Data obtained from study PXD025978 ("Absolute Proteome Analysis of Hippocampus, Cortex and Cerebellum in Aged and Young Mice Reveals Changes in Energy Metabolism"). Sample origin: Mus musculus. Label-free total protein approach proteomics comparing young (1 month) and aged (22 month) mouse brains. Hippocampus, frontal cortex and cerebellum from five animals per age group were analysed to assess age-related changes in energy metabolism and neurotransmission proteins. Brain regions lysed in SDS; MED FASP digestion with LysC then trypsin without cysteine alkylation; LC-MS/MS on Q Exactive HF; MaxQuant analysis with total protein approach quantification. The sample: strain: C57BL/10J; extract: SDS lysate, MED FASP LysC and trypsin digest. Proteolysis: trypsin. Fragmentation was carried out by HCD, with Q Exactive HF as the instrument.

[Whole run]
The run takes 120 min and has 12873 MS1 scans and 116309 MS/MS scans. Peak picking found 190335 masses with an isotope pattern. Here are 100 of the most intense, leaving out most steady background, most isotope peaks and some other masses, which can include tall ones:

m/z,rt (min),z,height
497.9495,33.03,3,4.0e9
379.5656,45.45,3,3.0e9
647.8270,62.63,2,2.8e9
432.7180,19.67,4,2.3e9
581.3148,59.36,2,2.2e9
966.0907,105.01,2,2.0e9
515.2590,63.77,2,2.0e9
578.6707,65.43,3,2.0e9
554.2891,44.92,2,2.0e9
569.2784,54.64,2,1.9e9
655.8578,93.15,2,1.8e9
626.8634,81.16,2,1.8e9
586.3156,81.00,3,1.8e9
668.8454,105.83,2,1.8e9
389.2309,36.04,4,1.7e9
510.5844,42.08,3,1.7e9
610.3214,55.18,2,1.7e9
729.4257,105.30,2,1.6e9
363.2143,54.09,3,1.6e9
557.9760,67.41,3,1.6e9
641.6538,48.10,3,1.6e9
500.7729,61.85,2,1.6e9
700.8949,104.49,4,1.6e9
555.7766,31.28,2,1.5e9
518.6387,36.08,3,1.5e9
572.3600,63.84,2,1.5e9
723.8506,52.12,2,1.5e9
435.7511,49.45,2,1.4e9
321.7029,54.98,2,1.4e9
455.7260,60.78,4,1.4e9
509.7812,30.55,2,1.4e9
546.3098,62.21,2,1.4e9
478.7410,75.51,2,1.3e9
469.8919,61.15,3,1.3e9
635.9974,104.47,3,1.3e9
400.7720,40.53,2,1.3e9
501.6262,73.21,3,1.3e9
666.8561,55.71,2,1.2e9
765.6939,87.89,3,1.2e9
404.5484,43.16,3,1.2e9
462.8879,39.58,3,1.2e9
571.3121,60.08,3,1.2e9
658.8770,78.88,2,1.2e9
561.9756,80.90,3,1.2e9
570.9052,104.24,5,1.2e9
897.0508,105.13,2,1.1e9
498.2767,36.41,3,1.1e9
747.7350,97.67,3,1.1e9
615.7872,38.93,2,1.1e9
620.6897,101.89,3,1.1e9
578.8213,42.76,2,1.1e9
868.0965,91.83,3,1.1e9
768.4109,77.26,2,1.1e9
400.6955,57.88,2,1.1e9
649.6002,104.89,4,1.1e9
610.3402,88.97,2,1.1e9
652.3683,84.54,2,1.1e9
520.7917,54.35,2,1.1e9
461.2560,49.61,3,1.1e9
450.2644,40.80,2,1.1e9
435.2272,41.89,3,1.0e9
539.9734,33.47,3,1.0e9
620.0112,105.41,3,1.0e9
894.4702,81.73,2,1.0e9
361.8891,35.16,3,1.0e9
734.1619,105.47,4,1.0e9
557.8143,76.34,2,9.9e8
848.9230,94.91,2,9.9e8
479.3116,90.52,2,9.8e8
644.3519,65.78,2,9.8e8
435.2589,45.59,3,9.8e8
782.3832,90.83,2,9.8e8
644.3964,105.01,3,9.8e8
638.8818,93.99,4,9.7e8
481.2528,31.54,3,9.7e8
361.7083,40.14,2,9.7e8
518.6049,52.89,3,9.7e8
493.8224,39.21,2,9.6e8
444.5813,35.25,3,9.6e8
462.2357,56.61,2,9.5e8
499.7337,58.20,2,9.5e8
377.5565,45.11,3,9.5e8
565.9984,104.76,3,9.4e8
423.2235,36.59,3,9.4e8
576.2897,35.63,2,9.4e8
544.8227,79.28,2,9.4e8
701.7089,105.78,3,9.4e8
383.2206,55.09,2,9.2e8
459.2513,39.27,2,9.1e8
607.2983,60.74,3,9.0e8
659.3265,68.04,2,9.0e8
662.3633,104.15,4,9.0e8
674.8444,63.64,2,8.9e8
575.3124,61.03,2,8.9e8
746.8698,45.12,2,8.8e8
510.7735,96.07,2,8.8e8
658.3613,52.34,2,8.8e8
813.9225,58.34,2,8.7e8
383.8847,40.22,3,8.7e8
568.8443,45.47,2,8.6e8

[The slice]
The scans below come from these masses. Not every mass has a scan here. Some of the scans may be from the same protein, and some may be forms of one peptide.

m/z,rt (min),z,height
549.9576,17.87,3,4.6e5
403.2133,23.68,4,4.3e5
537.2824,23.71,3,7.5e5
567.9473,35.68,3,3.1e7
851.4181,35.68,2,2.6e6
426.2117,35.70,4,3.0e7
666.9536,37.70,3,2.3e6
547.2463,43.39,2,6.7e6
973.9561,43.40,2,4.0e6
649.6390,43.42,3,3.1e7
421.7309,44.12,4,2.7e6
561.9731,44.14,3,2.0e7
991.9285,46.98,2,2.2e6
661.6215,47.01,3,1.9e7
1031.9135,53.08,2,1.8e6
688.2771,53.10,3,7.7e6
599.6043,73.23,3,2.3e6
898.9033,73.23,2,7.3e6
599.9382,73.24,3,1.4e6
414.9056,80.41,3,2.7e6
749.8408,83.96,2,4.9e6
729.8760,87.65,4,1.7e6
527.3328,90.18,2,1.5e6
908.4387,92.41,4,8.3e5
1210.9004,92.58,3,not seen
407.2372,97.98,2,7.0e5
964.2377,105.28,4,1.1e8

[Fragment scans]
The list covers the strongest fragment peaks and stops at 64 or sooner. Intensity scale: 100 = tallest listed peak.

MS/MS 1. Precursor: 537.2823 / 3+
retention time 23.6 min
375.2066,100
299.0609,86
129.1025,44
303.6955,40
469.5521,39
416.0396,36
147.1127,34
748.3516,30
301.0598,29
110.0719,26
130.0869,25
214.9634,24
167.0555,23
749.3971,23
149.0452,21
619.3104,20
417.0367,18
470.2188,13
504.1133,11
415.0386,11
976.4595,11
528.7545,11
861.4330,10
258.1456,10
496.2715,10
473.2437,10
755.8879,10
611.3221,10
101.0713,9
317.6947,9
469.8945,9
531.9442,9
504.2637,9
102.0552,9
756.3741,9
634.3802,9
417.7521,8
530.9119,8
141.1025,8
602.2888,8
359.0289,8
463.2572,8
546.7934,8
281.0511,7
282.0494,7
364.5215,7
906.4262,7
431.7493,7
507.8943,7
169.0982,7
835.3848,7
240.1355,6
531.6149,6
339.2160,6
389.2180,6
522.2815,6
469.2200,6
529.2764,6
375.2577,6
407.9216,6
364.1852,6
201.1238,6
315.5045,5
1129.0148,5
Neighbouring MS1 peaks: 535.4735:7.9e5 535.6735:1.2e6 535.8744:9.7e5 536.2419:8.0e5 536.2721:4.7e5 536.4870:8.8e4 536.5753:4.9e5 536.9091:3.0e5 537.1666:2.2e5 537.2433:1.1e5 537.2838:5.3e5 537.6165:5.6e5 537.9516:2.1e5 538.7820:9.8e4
Rank 1: VQRLHDIETENQK (confident)
Source protein: Homeobox protein cut-like 1 (Cux1, P53564)
Peak identities: 101.0713 is imm. Q, 102.0552 is imm. E, 110.0719 is imm. H, 129.1025 is y1-H2O, 130.0869 is y1-NH3, 147.1127 is y1, 258.1456 is y2-NH3, 317.6947 is b5²⁺, 375.2066 is b6²⁺, 389.2180 is y3, 431.7493 is b7²⁺, 496.2715 is b8²⁺, 504.2637 is y12³⁺, 522.2815 is int(RLHD), 531.6149 is precursor-NH3³⁺, 531.9442 is precursor-NH3³⁺ isotope, 546.7934 is b9²⁺, 602.2888 is y5-NH3, 611.3221 is b10²⁺, 619.3104 is y5, 634.3802 is b5, 748.3516 is y6, 749.3971 is b6, 755.8879 is y12²⁺, 861.4330 is y7, 976.4595 is y8

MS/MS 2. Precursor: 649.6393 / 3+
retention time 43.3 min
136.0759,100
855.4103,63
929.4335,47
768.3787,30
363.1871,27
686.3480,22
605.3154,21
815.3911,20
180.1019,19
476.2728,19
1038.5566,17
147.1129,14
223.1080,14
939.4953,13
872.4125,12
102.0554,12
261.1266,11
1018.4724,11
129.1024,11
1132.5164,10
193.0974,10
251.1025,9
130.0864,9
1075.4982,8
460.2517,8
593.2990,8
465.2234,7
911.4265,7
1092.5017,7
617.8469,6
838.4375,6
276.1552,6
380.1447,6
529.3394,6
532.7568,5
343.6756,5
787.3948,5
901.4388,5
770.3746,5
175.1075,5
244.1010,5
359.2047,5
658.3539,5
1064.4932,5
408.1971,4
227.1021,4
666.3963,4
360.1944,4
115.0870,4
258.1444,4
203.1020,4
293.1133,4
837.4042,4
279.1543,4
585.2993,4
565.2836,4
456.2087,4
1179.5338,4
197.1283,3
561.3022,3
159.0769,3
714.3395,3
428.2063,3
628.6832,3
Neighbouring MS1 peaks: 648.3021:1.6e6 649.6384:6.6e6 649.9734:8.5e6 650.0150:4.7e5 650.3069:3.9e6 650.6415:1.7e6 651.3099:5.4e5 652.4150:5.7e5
Rank 1: TTRTPEEGGYSYEISEK (confident)
Source protein: Microtubule-associated protein 1B (Map1b, P14873)
Peak identities: 102.0554 is imm. E, 129.1024 is y1-H2O, 130.0864 is y1-NH3, 136.0759 is imm. Y, 147.1129 is y1, 175.1075 is a2, 203.1020 is b2, 223.1080 is int(YS-CO), 227.1021 is int(PE), 251.1025 is int(YS), 258.1444 is y2-H2O, 276.1552 is y2, 279.1543 is b5²⁺, 293.1133 is int(YE), 343.6756 is b6²⁺, 359.2047 is b3, 363.1871 is y3, 380.1447 is int(SYE), 408.1971 is b7²⁺, 428.2063 is y7²⁺, 460.2517 is b4, 465.2234 is b9²⁺, 476.2728 is y4, 605.3154 is y5, 658.3539 is a6, 686.3480 is b6, 768.3787 is y6, 787.3948 is a7, 815.3911 is b7, 837.4042 is y7-H2O, 855.4103 is y7, 872.4125 is b8, 901.4388 is a9, 911.4265 is b9-H2O, 929.4335 is b9, 1018.4724 is y8, 1075.4982 is y9, 1092.5017 is b10, 1132.5164 is y10, 1179.5338 is b11

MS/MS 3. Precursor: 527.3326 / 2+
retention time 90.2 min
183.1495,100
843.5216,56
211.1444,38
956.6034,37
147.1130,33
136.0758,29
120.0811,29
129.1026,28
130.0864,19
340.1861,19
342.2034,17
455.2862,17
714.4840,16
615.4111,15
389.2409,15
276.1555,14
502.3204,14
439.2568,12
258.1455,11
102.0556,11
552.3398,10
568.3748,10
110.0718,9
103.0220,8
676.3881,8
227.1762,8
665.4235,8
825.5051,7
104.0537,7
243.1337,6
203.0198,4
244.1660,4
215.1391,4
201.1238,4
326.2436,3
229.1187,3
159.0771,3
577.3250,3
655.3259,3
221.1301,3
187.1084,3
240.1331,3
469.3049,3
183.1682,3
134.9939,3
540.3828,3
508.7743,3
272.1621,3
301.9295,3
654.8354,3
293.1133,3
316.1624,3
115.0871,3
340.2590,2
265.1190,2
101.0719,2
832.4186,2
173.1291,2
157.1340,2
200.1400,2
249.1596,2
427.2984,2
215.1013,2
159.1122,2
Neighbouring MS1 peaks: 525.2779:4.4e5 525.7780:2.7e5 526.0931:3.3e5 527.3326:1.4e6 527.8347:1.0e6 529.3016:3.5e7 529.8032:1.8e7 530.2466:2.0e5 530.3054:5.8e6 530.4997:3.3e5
Rank 1: PLEVLLLEK (confident)
Source protein: Homeobox protein cut-like 1 (Cux1, P53564)
Peak identities: 102.0556 is imm. E, 129.1026 is y1-H2O, 130.0864 is y1-NH3, 147.1130 is y1, 183.1495 is a2, 201.1238 is int(EV-CO), 211.1444 is b2, 215.1391 is int(LE-CO), 227.1762 is int(LL), 229.1187 is int(EV), 243.1337 is int(LE), 258.1455 is y2-H2O, 276.1555 is y2, 326.2436 is int(VLL), 340.1861 is b3, 340.2590 is int(LLL), 342.2034 is int(LEV), 389.2409 is y3, 439.2568 is b4, 455.2862 is int(LEVL), 469.3049 is int(LLLE), 502.3204 is y4, 552.3398 is b5, 615.4111 is y5, 665.4235 is b6, 714.4840 is y6, 825.5051 is y7-H2O, 843.5216 is y7, 956.6034 is y8

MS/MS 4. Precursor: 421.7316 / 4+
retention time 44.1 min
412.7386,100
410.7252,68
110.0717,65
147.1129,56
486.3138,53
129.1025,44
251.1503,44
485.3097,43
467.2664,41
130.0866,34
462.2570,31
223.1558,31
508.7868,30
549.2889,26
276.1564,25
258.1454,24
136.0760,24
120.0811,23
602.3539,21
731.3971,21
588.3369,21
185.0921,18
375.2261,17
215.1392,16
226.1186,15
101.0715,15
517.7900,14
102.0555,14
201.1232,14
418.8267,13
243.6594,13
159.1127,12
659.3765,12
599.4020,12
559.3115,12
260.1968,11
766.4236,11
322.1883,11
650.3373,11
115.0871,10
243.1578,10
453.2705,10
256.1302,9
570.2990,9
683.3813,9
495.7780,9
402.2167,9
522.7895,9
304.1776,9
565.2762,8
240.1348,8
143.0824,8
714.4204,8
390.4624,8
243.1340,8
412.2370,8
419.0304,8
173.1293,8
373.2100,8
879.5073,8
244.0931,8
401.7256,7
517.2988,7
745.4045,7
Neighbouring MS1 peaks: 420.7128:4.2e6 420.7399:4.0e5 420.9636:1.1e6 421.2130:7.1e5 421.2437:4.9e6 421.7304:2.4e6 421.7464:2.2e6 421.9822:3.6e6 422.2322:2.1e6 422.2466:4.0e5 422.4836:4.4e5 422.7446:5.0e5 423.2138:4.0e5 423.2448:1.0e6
Rank 1: HLALNRDLTTSSVEK (confident)
Source protein: Microtubule-associated protein 1B (Map1b, P14873)
Peak identities: 102.0555 is imm. E, 110.0717 is imm. H, 129.1025 is y1-H2O, 130.0866 is y1-NH3, 147.1129 is y1, 215.1392 is int(LT), 223.1558 is a2, 251.1503 is b2, 258.1454 is y2-H2O, 276.1564 is y2, 304.1776 is b3-H2O, 322.1883 is b3, 375.2261 is y3, 402.2167 is b7-NH3²⁺, 410.7252 is b7²⁺, 462.2570 is y4, 467.2664 is b8²⁺, 508.7868 is b9-H2O²⁺, 517.7900 is b9²⁺, 549.2889 is y5, 559.3115 is b10-H2O²⁺, 650.3373 is y6

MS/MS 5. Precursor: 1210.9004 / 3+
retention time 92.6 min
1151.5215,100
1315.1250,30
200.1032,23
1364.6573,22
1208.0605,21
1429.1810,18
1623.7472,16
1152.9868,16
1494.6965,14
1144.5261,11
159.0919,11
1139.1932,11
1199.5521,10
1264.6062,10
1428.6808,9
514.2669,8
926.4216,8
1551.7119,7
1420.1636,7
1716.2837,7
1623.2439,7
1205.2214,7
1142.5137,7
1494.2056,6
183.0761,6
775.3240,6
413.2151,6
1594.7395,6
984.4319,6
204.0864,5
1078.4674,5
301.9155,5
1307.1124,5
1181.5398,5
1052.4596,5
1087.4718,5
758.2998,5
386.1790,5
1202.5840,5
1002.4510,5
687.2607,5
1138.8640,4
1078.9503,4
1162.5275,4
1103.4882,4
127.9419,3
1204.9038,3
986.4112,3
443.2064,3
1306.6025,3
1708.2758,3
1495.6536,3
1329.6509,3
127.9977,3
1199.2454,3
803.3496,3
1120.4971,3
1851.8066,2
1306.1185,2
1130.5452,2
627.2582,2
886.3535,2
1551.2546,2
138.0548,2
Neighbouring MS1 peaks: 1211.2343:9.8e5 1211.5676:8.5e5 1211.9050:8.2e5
Rank 1: AQWGSNMQVTLIPTHDSEVMREWYQETHEK (confident)
Source protein: Microtubule-associated protein 1B (Map1b, P14873)
Peak identities: 159.0919 is imm. W, 183.0761 is b2-NH3, 200.1032 is b2, 386.1790 is b3, 413.2151 is y3, 443.2064 is b4, 514.2669 is y4, 627.2582 is b6-NH3, 758.2998 is b7-NH3, 775.3240 is b7, 886.3535 is b8-NH3, 926.4216 is y14²⁺, 984.4319 is b9-H2O, 1002.4510 is b9, 1052.4596 is y16²⁺, 1103.4882 is b10, 1120.4971 is y8, 1142.5137 is y18-H2O²⁺, 1144.5261 is y28³⁺, 1151.5215 is y18²⁺, 1199.5521 is b11-NH3, 1204.9038 is precursor-H2O³⁺, 1205.2214 is precursor-NH3³⁺, 1208.0605 is y19²⁺, 1264.6062 is y20²⁺, 1306.1185 is y21-H2O²⁺, 1306.6025 is y21-NH3²⁺, 1307.1124 is y21-NH3²⁺ isotope, 1315.1250 is y21²⁺, 1329.6509 is b12, 1364.6573 is y22²⁺, 1420.1636 is y23-NH3²⁺, 1428.6808 is y23²⁺, 1429.1810 is y23²⁺ isotope, 1494.2056 is y24²⁺, 1494.6965 is b25²⁺, 1551.2546 is y25²⁺, 1594.7395 is y26²⁺, 1623.2439 is y27²⁺, 1623.7472 is y27²⁺ isotope, 1716.2837 is y28²⁺, 1851.8066 is y14

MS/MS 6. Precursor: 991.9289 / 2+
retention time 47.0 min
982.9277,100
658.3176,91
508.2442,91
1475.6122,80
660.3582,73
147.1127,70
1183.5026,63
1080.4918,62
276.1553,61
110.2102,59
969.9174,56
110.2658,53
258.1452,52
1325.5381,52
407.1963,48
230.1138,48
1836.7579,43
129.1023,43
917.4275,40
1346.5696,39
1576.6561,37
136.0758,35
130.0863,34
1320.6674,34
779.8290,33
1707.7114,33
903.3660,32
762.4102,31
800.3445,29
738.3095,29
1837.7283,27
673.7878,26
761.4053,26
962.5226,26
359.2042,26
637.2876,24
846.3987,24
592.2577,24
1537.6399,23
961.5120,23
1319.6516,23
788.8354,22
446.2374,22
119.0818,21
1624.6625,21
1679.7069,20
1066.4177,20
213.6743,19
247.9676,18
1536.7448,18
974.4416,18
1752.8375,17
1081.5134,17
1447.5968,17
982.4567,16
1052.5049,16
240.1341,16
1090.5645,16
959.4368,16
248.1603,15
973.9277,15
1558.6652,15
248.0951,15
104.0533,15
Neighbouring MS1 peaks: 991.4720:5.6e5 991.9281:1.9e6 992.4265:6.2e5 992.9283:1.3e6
Rank 1: TTRSPDTSAYCYETMEK (confident)
Source protein: Microtubule-associated protein 1B (Map1b, P14873)
Peak identities: 104.0533 is imm. M, 129.1023 is y1-H2O, 130.0863 is y1-NH3, 136.0758 is imm. Y, 147.1127 is y1, 258.1452 is y2-H2O, 276.1553 is y2, 359.2042 is b3, 407.1963 is y3, 446.2374 is b4, 508.2442 is y4, 592.2577 is b11²⁺, 637.2876 is y5, 658.3176 is b6, 673.7878 is b12²⁺, 738.3095 is b13²⁺, 779.8290 is b14-H2O²⁺, 788.8354 is b14²⁺, 800.3445 is y6, 846.3987 is b8, 903.3660 is y7, 917.4275 is b9, 982.9277 is precursor-H2O²⁺, 1052.5049 is a10, 1066.4177 is y8, 1080.4918 is b10, 1183.5026 is b11, 1325.5381 is y11, 1346.5696 is b12, 1475.6122 is b13, 1537.6399 is y13, 1558.6652 is b14-H2O, 1576.6561 is b14, 1624.6625 is y14, 1679.7069 is a15, 1707.7114 is b15, 1836.7579 is b16

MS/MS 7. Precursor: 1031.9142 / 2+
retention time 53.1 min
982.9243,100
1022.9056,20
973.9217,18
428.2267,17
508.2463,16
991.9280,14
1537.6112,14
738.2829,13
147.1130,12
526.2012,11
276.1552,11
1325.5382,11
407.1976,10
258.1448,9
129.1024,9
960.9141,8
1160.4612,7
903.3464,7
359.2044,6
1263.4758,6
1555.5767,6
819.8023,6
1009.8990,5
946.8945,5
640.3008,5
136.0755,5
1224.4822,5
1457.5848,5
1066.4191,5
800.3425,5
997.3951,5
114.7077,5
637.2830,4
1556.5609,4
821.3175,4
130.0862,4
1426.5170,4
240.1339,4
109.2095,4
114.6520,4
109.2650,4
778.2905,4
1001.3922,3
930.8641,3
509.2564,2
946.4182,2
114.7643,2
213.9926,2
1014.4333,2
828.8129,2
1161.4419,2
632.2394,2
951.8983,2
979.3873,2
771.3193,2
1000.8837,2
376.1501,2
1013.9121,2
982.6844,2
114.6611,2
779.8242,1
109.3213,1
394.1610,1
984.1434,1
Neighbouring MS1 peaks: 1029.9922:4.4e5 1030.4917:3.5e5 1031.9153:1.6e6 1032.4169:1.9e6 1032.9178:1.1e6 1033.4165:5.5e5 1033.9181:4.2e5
Compared with scan 6, this peptide measures about 79.97 Da heavier. The peaks in common include that scan's y3, y4, y5, y6, y7, y8, y11 and y13. Shifted by that mass: scan 6's b4 to 526.2012, b6 to 738.2829, b9 to 997.3951, b10 to 1160.4612, b11 to 1263.4758.
Rank 1: TTRS[Phospho]PDTSAYCYETMEK (confident)
Source protein: Microtubule-associated protein 1B (Map1b, P14873)
Peak identities: 129.1024 is y1-H2O, 130.0862 is y1-NH3, 136.0755 is imm. Y, 147.1130 is y1, 258.1448 is y2-H2O, 276.1552 is y2, 359.2044 is b3, 376.1501 is int(YET-H2O), 394.1610 is int(YET), 407.1976 is y3, 428.2267 is b4-H3PO4, 508.2463 is y4, 526.2012 is b4, 632.2394 is b11²⁺, 637.2830 is y5, 640.3008 is b6-H3PO4, 738.2829 is b6, 778.2905 is b13²⁺, 779.8242 is b14-H3PO4²⁺, 800.3425 is y6, 819.8023 is b14-H2O²⁺, 821.3175 is b7-H2O, 828.8129 is b14²⁺, 903.3464 is y7, 930.8641 is y15²⁺, 979.3873 is b9-H2O, 982.9243 is precursor-H3PO4²⁺, 997.3951 is b9, 1022.9056 is precursor-H2O²⁺, 1066.4191 is y8, 1160.4612 is b10, 1224.4822 is y10, 1263.4758 is b11, 1325.5382 is y11, 1426.5170 is b12, 1457.5848 is b13-H3PO4, 1537.6112 is y13, 1555.5767 is b13

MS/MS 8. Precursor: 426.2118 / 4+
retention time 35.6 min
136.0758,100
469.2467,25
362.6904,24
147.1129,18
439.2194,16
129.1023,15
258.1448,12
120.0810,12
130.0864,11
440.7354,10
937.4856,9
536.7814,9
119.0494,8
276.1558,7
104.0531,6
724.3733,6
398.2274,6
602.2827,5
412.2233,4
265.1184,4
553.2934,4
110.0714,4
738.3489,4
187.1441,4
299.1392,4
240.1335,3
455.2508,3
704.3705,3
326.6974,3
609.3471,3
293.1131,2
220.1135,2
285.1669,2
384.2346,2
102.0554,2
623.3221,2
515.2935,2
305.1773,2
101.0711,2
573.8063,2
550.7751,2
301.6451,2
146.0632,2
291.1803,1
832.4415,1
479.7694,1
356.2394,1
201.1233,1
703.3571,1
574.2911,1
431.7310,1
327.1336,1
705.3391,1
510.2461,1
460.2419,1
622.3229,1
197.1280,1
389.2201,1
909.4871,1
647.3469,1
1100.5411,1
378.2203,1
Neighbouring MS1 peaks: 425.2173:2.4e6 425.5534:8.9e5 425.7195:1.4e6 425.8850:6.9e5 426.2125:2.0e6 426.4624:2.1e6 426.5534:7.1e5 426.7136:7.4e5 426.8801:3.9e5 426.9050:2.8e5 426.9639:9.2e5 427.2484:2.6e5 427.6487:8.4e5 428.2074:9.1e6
Rank 1: TIRTHDVGGYYYEK (confident)
Source protein: Microtubule-associated protein 1B (Map1b, P14873)
Peak identities: 102.0554 is imm. E, 110.0714 is imm. H, 129.1023 is y1-H2O, 130.0864 is y1-NH3, 136.0758 is imm. Y, 147.1129 is y1, 187.1441 is a2, 197.1280 is b2-H2O, 220.1135 is y3²⁺, 258.1448 is y2-H2O, 265.1184 is int(YE-CO), 276.1558 is y2, 293.1131 is int(YE), 299.1392 is int(YY-CO), 301.6451 is y4²⁺, 305.1773 is b5²⁺, 327.1336 is int(YY), 362.6904 is b6²⁺, 412.2233 is b7²⁺, 431.7310 is b8-H2O²⁺, 439.2194 is y3, 440.7354 is b8²⁺, 460.2419 is b9-H2O²⁺, 469.2467 is b9²⁺, 510.2461 is int(RTHD), 550.7751 is b10²⁺, 602.2827 is y4, 609.3471 is b5, 724.3733 is b6, 909.4871 is a9, 937.4856 is b9, 1100.5411 is b10

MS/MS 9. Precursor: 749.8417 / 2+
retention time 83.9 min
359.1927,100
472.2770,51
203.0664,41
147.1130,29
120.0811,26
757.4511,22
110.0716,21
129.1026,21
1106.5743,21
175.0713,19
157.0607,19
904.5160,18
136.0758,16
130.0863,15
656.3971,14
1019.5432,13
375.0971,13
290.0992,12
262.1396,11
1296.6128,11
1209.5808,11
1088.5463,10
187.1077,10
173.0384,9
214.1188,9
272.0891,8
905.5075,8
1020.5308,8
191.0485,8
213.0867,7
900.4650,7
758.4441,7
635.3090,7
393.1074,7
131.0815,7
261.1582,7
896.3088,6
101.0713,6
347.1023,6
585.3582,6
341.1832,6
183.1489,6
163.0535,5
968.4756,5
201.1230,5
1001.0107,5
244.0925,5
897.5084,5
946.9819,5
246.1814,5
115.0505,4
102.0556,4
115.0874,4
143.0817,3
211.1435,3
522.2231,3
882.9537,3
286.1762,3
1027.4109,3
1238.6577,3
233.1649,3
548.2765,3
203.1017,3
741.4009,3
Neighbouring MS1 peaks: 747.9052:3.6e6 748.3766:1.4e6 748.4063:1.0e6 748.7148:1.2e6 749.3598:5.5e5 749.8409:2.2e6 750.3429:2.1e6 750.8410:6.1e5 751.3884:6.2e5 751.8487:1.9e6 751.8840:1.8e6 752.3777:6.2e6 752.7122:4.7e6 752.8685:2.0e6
Rank 1: SDSCSDFTAILPDK (confident)
Source protein: Regulator of G-protein signaling 8 (Rgs8, Q8BXT1)
Peak identities: 120.0811 is imm. F, 129.1026 is y1-H2O, 130.0863 is y1-NH3, 147.1130 is y1, 163.0535 is int(SC-CO), 173.0384 is int(SC-H2O), 175.0713 is a2, 183.1489 is int(LP-CO), 191.0485 is int(SC), 203.0664 is b2, 211.1435 is int(LP), 213.0867 is int(PD), 262.1396 is y2, 272.0891 is b3-H2O, 286.1762 is int(TAI), 290.0992 is b3, 341.1832 is y3-H2O, 359.1927 is y3, 375.0971 is b4-H2O, 393.1074 is b4, 472.2770 is y4, 585.3582 is y5, 656.3971 is y6, 757.4511 is y7, 896.3088 is b9-H2O, 904.5160 is y8, 1019.5432 is y9, 1027.4109 is b10, 1106.5743 is y10, 1209.5808 is y11, 1296.6128 is y12

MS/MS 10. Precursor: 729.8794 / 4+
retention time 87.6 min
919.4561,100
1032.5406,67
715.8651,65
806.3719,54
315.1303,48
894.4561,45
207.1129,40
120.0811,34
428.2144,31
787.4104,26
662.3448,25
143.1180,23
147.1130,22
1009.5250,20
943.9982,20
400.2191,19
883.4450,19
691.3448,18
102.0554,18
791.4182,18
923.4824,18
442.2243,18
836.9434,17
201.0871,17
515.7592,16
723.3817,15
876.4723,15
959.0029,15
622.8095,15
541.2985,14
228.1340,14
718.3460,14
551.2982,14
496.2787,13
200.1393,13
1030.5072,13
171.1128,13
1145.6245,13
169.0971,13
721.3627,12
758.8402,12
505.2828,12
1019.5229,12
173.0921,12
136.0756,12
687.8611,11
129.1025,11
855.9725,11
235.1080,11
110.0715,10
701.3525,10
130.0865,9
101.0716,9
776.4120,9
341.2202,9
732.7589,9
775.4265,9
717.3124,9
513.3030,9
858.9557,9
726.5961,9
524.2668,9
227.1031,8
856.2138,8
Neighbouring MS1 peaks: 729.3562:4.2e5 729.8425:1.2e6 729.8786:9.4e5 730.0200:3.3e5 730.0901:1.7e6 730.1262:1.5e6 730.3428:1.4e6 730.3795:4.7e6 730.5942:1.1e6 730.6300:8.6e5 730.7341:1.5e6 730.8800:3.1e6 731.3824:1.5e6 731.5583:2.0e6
Rank 1: AHRIFEEFVDVQAPREVNIDFQTR (fairly confident)
Source protein: Regulator of G-protein signaling 8 (Rgs8, Q8BXT1)
Peak identities: 101.0716 is imm. Q, 102.0554 is imm. E, 110.0715 is imm. H, 120.0811 is imm. F, 442.2243 is b7²⁺, 515.7592 is b8²⁺, 551.2982 is y4, 622.8095 is b10²⁺, 687.8611 is y11²⁺, 723.3817 is y12²⁺, 787.4104 is y13²⁺, 836.9434 is y14²⁺, 883.4450 is b7, 894.4561 is y15²⁺, 943.9982 is y16²⁺, 1030.5072 is b8
Further peaks fit a co-eluting peptide: AENLLLDADMNIK/2 at m/z 730.38, with 147.1130 is y1, 201.0871 is b2, 315.1303 is b3, 428.2144 is b4, 505.2828 is y4, 541.2985 is b5, 691.3448 is y6, 806.3719 is y7, 919.4561 is y8, 1032.5406 is y9, 1145.6245 is y10

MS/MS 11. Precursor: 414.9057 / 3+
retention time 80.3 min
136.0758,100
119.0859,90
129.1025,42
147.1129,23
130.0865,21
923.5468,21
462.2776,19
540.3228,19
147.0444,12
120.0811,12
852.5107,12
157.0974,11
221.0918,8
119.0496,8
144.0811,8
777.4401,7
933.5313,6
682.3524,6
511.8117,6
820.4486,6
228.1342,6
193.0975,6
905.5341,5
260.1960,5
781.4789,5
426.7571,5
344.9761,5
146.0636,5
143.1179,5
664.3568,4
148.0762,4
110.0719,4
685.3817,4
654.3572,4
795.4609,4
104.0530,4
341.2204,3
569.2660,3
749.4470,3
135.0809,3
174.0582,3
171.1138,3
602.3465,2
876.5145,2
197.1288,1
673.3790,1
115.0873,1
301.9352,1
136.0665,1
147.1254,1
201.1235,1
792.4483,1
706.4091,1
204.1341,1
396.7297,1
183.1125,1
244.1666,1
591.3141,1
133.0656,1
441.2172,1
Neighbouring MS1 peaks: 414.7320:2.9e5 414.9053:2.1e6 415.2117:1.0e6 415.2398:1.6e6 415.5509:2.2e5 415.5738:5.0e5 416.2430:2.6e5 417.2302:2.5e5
Rank 1: YGVAAFRAFLK (confident)
Source protein: Regulator of G-protein signaling 8 (Rgs8, Q8BXT1)
Peak identities: 120.0811 is imm. F, 129.1025 is y1-H2O, 130.0865 is y1-NH3, 136.0758 is imm. Y, 143.1179 is int(VA-CO), 147.1129 is y1, 157.0974 is int(GV), 171.1138 is int(VA), 193.0975 is a2, 204.1341 is y3²⁺, 221.0918 is b2, 228.1342 is int(GVA), 260.1960 is y2, 426.7571 is y7²⁺, 462.2776 is y8²⁺, 511.8117 is y9²⁺, 540.3228 is y10²⁺, 781.4789 is y6, 852.5107 is y7, 923.5468 is y8

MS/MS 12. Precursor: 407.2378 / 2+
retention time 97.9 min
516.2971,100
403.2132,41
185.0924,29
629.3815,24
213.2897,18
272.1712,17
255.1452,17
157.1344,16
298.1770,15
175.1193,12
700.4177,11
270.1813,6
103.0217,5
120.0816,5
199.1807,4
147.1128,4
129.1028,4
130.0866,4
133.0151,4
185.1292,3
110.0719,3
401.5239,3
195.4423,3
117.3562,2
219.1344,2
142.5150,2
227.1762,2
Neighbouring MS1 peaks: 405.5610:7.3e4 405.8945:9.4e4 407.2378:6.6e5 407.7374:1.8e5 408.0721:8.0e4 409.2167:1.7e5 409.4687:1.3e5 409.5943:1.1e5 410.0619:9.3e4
Rank 1: [Acetyl]-AALLMPR (confident)
Source protein: Regulator of G-protein signaling 8 (Rgs8, Q8BXT1)
Peak identities: 157.1344 is int(AL-CO), 175.1193 is y1, 185.0924 is b2, 185.1292 is int(AL), 199.1807 is int(LL-CO), 227.1762 is int(LL), 255.1452 is y2-NH3, 270.1813 is a3, 272.1712 is y2, 298.1770 is b3, 403.2132 is y3, 516.2971 is y4, 629.3815 is y5, 700.4177 is y6

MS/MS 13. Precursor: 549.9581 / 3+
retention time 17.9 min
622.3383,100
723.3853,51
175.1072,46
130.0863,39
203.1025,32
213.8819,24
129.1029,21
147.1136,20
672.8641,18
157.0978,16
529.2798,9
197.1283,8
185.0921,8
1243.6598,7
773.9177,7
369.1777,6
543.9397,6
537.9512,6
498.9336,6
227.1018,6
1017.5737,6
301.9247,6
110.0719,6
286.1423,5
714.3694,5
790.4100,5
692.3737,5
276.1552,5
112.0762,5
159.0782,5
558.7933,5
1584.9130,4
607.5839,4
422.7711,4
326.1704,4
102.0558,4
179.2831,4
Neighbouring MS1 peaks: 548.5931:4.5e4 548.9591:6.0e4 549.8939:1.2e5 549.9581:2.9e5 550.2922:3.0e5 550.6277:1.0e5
Rank 1: TTTTPEVKATRGEEK (confident)
Source protein: Microtubule-associated protein 1B (Map1b, P14873)
Peak identities: 102.0558 is imm. E, 129.1029 is y1-H2O, 130.0863 is y1-NH3, 147.1136 is y1, 175.1072 is a2, 185.0921 is b2-H2O, 203.1025 is b2, 227.1018 is int(PE), 276.1552 is y2, 286.1423 is b3-H2O, 326.1704 is int(PEV), 622.3383 is b12²⁺, 672.8641 is y12²⁺, 723.3853 is y13²⁺, 773.9177 is y14²⁺, 790.4100 is y7, 1017.5737 is y9, 1243.6598 is b12

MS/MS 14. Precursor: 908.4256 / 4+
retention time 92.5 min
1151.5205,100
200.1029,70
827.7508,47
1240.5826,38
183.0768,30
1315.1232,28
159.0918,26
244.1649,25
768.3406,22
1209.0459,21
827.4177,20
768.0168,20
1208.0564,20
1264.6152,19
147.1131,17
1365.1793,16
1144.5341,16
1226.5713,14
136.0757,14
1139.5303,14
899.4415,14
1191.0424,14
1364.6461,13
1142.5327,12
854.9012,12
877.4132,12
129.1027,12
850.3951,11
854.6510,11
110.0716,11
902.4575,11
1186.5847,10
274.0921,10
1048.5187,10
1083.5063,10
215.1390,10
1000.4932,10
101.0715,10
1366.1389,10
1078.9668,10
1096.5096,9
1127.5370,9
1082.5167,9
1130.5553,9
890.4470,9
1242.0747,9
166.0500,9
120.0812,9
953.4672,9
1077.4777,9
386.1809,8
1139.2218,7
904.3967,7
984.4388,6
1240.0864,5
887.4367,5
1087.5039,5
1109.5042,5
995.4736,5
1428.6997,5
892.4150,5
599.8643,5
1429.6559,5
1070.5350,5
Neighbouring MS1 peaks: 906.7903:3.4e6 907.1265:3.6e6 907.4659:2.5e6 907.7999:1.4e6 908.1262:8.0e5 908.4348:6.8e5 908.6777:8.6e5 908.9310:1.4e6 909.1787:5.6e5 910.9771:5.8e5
The same neutral mass as scan 5, in a different charge state and at about the same time. The peaks in common include that scan's b3, y18²⁺, y19²⁺, y20²⁺, y21²⁺, y22²⁺, y23²⁺ and y28³⁺.
Rank 1: AQWGSNMQVTLIPTHDSEVMREWYQETHEK (fairly confident)
Source protein: Microtubule-associated protein 1B (Map1b, P14873)
Peak identities: 101.0715 is imm. Q, 110.0716 is imm. H, 129.1027 is y1-H2O, 136.0757 is imm. Y, 147.1131 is y1, 159.0918 is imm. W, 183.0768 is b2-NH3, 200.1029 is b2, 215.1390 is int(TL), 386.1809 is b3, 768.0168 is y18³⁺, 984.4388 is b9-H2O, 1082.5167 is y27³⁺, 1144.5341 is y28³⁺, 1151.5205 is y18²⁺, 1208.0564 is y19²⁺, 1264.6152 is y20²⁺, 1315.1232 is y21²⁺, 1364.6461 is y22²⁺, 1428.6997 is y23²⁺

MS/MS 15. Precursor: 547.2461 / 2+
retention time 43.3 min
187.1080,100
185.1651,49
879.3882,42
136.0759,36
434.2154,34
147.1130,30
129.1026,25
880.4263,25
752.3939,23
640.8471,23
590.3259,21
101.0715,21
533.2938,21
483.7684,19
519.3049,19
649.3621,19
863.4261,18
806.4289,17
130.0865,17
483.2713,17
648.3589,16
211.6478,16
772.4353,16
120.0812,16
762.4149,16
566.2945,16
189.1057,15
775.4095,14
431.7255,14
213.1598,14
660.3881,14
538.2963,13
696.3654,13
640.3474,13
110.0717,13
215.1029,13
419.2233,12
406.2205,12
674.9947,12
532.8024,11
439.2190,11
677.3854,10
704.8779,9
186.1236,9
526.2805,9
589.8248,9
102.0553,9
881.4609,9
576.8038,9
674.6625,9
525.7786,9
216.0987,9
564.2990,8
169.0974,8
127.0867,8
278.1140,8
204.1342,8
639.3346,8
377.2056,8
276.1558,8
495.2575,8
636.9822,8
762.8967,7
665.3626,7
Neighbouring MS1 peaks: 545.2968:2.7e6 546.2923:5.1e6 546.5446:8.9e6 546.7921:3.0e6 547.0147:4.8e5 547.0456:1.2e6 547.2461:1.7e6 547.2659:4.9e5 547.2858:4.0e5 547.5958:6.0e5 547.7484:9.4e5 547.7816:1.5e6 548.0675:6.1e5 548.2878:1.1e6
Relative to scan 8, this peptide measures about 608.34 Da lighter. The peaks in common include scan 8's y1, y2 and y3.
Rank 1: DVGGYYYEK (leaning)
Source protein: Microtubule-associated protein 1B (Map1b, P14873), if the peptide is right
Peak identities: 102.0553 is imm. E, 129.1026 is y1-H2O, 130.0865 is y1-NH3, 136.0759 is imm. Y, 147.1130 is y1, 187.1080 is a2, 215.1029 is b2, 276.1558 is y2, 278.1140 is int(GGY), 439.2190 is y3, 879.3882 is y7

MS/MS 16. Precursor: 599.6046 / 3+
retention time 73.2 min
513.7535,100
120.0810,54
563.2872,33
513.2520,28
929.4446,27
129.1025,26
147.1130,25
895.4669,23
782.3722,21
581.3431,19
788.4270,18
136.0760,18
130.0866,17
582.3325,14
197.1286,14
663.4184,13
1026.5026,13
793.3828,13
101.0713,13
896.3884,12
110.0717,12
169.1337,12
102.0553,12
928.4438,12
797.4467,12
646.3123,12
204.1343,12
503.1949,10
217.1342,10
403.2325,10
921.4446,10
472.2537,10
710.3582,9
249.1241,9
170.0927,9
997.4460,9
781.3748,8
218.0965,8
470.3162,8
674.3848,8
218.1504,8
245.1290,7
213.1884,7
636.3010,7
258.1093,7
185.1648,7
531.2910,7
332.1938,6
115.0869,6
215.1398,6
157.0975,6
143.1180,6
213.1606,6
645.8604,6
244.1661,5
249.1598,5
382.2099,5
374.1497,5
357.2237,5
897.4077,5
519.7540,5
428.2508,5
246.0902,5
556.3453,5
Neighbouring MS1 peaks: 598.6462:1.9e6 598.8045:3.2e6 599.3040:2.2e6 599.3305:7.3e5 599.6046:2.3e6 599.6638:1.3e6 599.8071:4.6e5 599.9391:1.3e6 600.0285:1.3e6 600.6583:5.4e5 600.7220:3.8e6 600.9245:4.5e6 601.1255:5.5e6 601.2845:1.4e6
Rank 1: NMQEPSLTCFDQAQGK (confident)
Source protein: Regulator of G-protein signaling 8 (Rgs8, Q8BXT1)
Peak identities: 101.0713 is imm. Q, 102.0553 is imm. E, 120.0810 is imm. F, 129.1025 is y1-H2O, 130.0866 is y1-NH3, 147.1130 is y1, 204.1343 is y2, 218.0965 is a2, 246.0902 is b2, 332.1938 is y3, 374.1497 is b3, 403.2325 is y4, 503.1949 is b4, 531.2910 is y5, 646.3123 is y6, 793.3828 is y7, 896.3884 is y8, 997.4460 is y9

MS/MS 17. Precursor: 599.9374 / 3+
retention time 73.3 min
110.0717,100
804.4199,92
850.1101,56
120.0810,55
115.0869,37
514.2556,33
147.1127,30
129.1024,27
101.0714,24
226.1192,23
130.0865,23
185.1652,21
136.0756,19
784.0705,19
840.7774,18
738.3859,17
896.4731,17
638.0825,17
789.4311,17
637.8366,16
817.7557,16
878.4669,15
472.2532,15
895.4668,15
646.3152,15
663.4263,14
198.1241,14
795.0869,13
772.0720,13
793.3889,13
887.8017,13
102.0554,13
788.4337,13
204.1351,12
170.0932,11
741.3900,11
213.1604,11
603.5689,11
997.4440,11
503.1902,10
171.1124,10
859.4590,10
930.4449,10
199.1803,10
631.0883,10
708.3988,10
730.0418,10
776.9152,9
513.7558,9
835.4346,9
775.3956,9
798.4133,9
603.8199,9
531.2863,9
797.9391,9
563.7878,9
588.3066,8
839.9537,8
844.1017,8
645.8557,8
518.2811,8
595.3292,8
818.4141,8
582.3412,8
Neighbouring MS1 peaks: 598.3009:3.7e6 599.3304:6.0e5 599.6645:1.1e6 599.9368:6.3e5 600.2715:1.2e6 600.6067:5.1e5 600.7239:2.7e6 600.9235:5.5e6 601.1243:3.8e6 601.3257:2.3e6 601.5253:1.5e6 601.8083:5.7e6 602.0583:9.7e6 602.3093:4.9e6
Rank 1: NMQEPSLTCFDQAQGK with an M+1 precursor (fairly confident)
Source protein: Regulator of G-protein signaling 8 (Rgs8, Q8BXT1)
Peak identities: 101.0714 is imm. Q, 102.0554 is imm. E, 120.0810 is imm. F, 129.1024 is y1-H2O, 130.0865 is y1-NH3, 147.1127 is y1, 204.1351 is y2, 503.1902 is b4, 514.2556 is y5-NH3, 531.2863 is y5, 646.3152 is y6, 793.3889 is y7, 997.4440 is y9

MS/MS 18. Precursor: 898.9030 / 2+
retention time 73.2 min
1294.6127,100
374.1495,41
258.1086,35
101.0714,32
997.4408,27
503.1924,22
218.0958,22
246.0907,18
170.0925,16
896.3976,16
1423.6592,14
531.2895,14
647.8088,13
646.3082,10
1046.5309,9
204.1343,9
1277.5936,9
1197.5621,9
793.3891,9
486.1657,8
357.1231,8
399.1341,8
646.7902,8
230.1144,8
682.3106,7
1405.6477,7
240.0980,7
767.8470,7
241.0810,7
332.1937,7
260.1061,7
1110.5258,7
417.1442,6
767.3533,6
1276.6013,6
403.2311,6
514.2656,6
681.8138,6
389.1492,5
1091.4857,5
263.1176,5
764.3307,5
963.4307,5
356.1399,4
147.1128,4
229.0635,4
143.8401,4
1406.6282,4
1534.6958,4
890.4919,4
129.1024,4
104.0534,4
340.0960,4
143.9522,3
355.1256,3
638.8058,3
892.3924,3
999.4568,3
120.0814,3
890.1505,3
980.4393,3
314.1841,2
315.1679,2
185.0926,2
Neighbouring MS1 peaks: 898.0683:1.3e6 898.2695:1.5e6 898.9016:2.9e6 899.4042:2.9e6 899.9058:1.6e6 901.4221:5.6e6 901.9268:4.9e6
Same neutral mass as scan 16, at another charge and at about the same time. Recurring here: that scan's y1, y2, y3, y4, y5, y7, y8 and y9.
Rank 1: NMQEPSLTCFDQAQGK (confident)
Source protein: Regulator of G-protein signaling 8 (Rgs8, Q8BXT1)
Peak identities: 101.0714 is imm. Q, 104.0534 is imm. M, 120.0814 is imm. F, 129.1024 is y1-H2O, 147.1128 is y1, 185.0926 is int(PS), 204.1343 is y2, 218.0958 is a2, 229.0635 is b2-NH3, 230.1144 is int(QE-CO), 240.0980 is int(QE-H2O), 246.0907 is b2, 258.1086 is int(QE), 260.1061 is int(MQ), 314.1841 is y3-H2O, 315.1679 is y3-NH3, 332.1937 is y3, 356.1399 is b3-H2O, 357.1231 is b3-NH3, 374.1495 is b3, 389.1492 is int(MQE), 403.2311 is y4, 486.1657 is b4-NH3, 503.1924 is b4, 514.2656 is y5-NH3, 531.2895 is y5, 638.8058 is y12-H2O²⁺, 647.8088 is y12²⁺, 767.3533 is y14-H2O²⁺, 767.8470 is y14-NH3²⁺, 793.3891 is y7, 896.3976 is y8, 997.4408 is y9, 1110.5258 is y10, 1197.5621 is y11, 1276.6013 is y12-H2O, 1277.5936 is y12-NH3, 1294.6127 is y12, 1405.6477 is y13-H2O, 1406.6282 is y13-NH3, 1423.6592 is y13, 1534.6958 is y14-NH3

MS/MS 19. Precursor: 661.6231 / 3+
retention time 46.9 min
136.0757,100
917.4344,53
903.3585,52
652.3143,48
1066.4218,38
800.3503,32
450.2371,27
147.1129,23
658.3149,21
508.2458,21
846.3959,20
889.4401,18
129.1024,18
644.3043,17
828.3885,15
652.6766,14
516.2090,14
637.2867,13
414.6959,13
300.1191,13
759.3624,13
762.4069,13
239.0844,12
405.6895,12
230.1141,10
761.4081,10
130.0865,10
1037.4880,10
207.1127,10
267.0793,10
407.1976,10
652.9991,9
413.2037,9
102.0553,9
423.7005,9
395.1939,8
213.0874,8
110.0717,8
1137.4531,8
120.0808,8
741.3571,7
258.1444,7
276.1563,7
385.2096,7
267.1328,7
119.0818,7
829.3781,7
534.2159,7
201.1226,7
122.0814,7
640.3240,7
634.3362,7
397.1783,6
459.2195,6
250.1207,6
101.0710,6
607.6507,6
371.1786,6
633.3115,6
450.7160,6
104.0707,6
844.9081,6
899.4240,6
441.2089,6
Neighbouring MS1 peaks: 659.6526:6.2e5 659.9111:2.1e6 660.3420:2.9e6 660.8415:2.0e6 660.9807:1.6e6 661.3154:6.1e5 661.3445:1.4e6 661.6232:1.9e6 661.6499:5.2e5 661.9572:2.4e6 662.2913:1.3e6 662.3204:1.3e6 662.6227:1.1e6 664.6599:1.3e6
The same neutral mass as scan 6, at another charge and at about the same time. Recurring here: that scan's y1, y2, y3, y4, y5, y6, y7 and y8.
Rank 1: TTRSPDTSAYCYETMEK (confident)
Source protein: Microtubule-associated protein 1B (Map1b, P14873)
Peak identities: 102.0553 is imm. E, 129.1024 is y1-H2O, 130.0865 is y1-NH3, 136.0757 is imm. Y, 147.1129 is y1, 213.0874 is int(PD), 239.0844 is int(YC-CO), 258.1444 is y2-H2O, 267.0793 is int(YC), 276.1563 is y2, 300.1191 is int(SPD), 371.1786 is b7-H2O²⁺, 407.1976 is y3, 414.6959 is b8-H2O²⁺, 423.7005 is b8²⁺, 459.2195 is b9²⁺, 508.2458 is y4, 637.2867 is y5, 658.3149 is b6, 741.3571 is b7-H2O, 759.3624 is b7, 800.3503 is y6, 828.3885 is b8-H2O, 829.3781 is b8-NH3, 846.3959 is b8, 889.4401 is a9, 899.4240 is b9-H2O, 903.3585 is y7, 917.4344 is b9, 1066.4218 is y8, 1137.4531 is y9

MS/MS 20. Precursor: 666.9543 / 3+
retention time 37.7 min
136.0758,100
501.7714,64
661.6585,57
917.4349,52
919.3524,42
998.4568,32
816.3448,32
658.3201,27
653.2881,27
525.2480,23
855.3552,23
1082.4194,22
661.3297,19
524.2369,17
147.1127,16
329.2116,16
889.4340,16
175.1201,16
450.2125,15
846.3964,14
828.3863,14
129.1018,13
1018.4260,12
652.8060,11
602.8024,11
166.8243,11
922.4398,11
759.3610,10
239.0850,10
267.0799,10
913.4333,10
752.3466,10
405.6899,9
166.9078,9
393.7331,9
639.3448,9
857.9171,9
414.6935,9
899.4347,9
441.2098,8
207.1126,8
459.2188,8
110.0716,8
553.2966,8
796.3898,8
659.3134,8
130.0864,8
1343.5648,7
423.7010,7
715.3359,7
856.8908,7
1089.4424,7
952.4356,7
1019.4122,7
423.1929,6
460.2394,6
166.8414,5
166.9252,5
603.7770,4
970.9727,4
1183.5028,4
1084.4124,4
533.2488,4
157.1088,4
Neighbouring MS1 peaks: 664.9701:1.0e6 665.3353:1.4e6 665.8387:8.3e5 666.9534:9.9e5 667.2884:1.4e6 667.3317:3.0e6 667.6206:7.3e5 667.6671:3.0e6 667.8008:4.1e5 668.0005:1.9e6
Compared with scan 19, this peptide measures about 15.99 Da heavier. Shared peaks include that scan's b6, b7, b8, b8²⁺, b9, b9²⁺ and y1. Moved by the same mass: that scan's y3 to 423.1929, y4 to 524.2369, y5 to 653.2881, y6 to 816.3448, y7 to 919.3524.
Rank 1: TTRSPDTSAYCYETM[Oxidation]EK (confident)
Source protein: Microtubule-associated protein 1B (Map1b, P14873)
Peak identities: 129.1018 is y1-H2O, 130.0864 is y1-NH3, 136.0758 is imm. Y, 147.1127 is y1, 239.0850 is int(YC-CO), 267.0799 is int(YC), 414.6935 is b8-H2O²⁺, 423.1929 is y3, 423.7010 is b8²⁺, 450.2125 is b9-H2O²⁺, 459.2188 is b9²⁺, 460.2394 is y4-CH4SO, 524.2369 is y4, 653.2881 is y5, 658.3201 is b6, 752.3466 is y6-CH4SO, 759.3610 is b7, 816.3448 is y6, 828.3863 is b8-H2O, 846.3964 is b8, 855.3552 is y7-CH4SO, 889.4340 is a9, 899.4347 is b9-H2O, 917.4349 is b9, 919.3524 is y7, 1082.4194 is y8, 1183.5028 is b11

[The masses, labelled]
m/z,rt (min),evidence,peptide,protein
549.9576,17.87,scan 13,TTTTPEVKATRGEEK,Map1b
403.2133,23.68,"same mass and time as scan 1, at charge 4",VQRLHDIETENQK,Cux1
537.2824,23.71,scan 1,VQRLHDIETENQK,Cux1
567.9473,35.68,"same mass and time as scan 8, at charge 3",TIRTHDVGGYYYEK,Map1b
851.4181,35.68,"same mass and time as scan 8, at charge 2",TIRTHDVGGYYYEK,Map1b
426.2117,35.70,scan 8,TIRTHDVGGYYYEK,Map1b
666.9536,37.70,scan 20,TTRSPDTSAYCYETM[Oxidation]EK,Map1b
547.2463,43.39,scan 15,DVGGYYYEK (uncertain),"Map1b, if the peptide is right"
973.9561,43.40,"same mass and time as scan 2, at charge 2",TTRTPEEGGYSYEISEK,Map1b
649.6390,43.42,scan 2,TTRTPEEGGYSYEISEK,Map1b
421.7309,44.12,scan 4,HLALNRDLTTSSVEK,Map1b
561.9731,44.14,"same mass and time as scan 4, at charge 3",HLALNRDLTTSSVEK,Map1b
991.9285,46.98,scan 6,TTRSPDTSAYCYETMEK,Map1b
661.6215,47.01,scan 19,TTRSPDTSAYCYETMEK,Map1b
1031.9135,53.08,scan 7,TTRS[Phospho]PDTSAYCYETMEK,Map1b
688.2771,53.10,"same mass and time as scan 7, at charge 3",TTRS[Phospho]PDTSAYCYETMEK,Map1b
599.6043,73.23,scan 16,NMQEPSLTCFDQAQGK,Rgs8
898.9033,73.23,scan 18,NMQEPSLTCFDQAQGK,Rgs8
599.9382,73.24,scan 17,NMQEPSLTCFDQAQGK with an M+1 precursor,Rgs8
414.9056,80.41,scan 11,YGVAAFRAFLK,Rgs8
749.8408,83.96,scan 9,SDSCSDFTAILPDK,Rgs8
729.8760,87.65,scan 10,AHRIFEEFVDVQAPREVNIDFQTR,Rgs8
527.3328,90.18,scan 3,PLEVLLLEK,Cux1
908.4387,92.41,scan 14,AQWGSNMQVTLIPTHDSEVMREWYQETHEK,Map1b
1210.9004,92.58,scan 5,AQWGSNMQVTLIPTHDSEVMREWYQETHEK,Map1b
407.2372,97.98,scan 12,[Acetyl]-AALLMPR,Rgs8
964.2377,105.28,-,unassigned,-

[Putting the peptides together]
- Scans 1 and 3: 2 peptides of Homeobox protein cut-like 1 (Cux1, P53564). These scans cover residues 105-117 and 378-386 of its 1515 residues.
- Scans 2, 4, 5, 6, 7, 8, 13, 14, 19 and 20: 6 peptides of Microtubule-associated protein 1B (Map1b, P14873). These scans cover residues 1840-1854, 1891-1904, 1942-1958, 2027-2043, 2298-2312 and 2406-2435 of its 2464 residues. Scan 15 may belong here too.
- Scans 9, 10, 11, 12, 16, 17 and 18: 5 peptides of Regulator of G-protein signaling 8 (Rgs8, Q8BXT1). These scans cover residues 2-8, 24-37, 65-75, 105-128 and 134-149 of its 180 residues.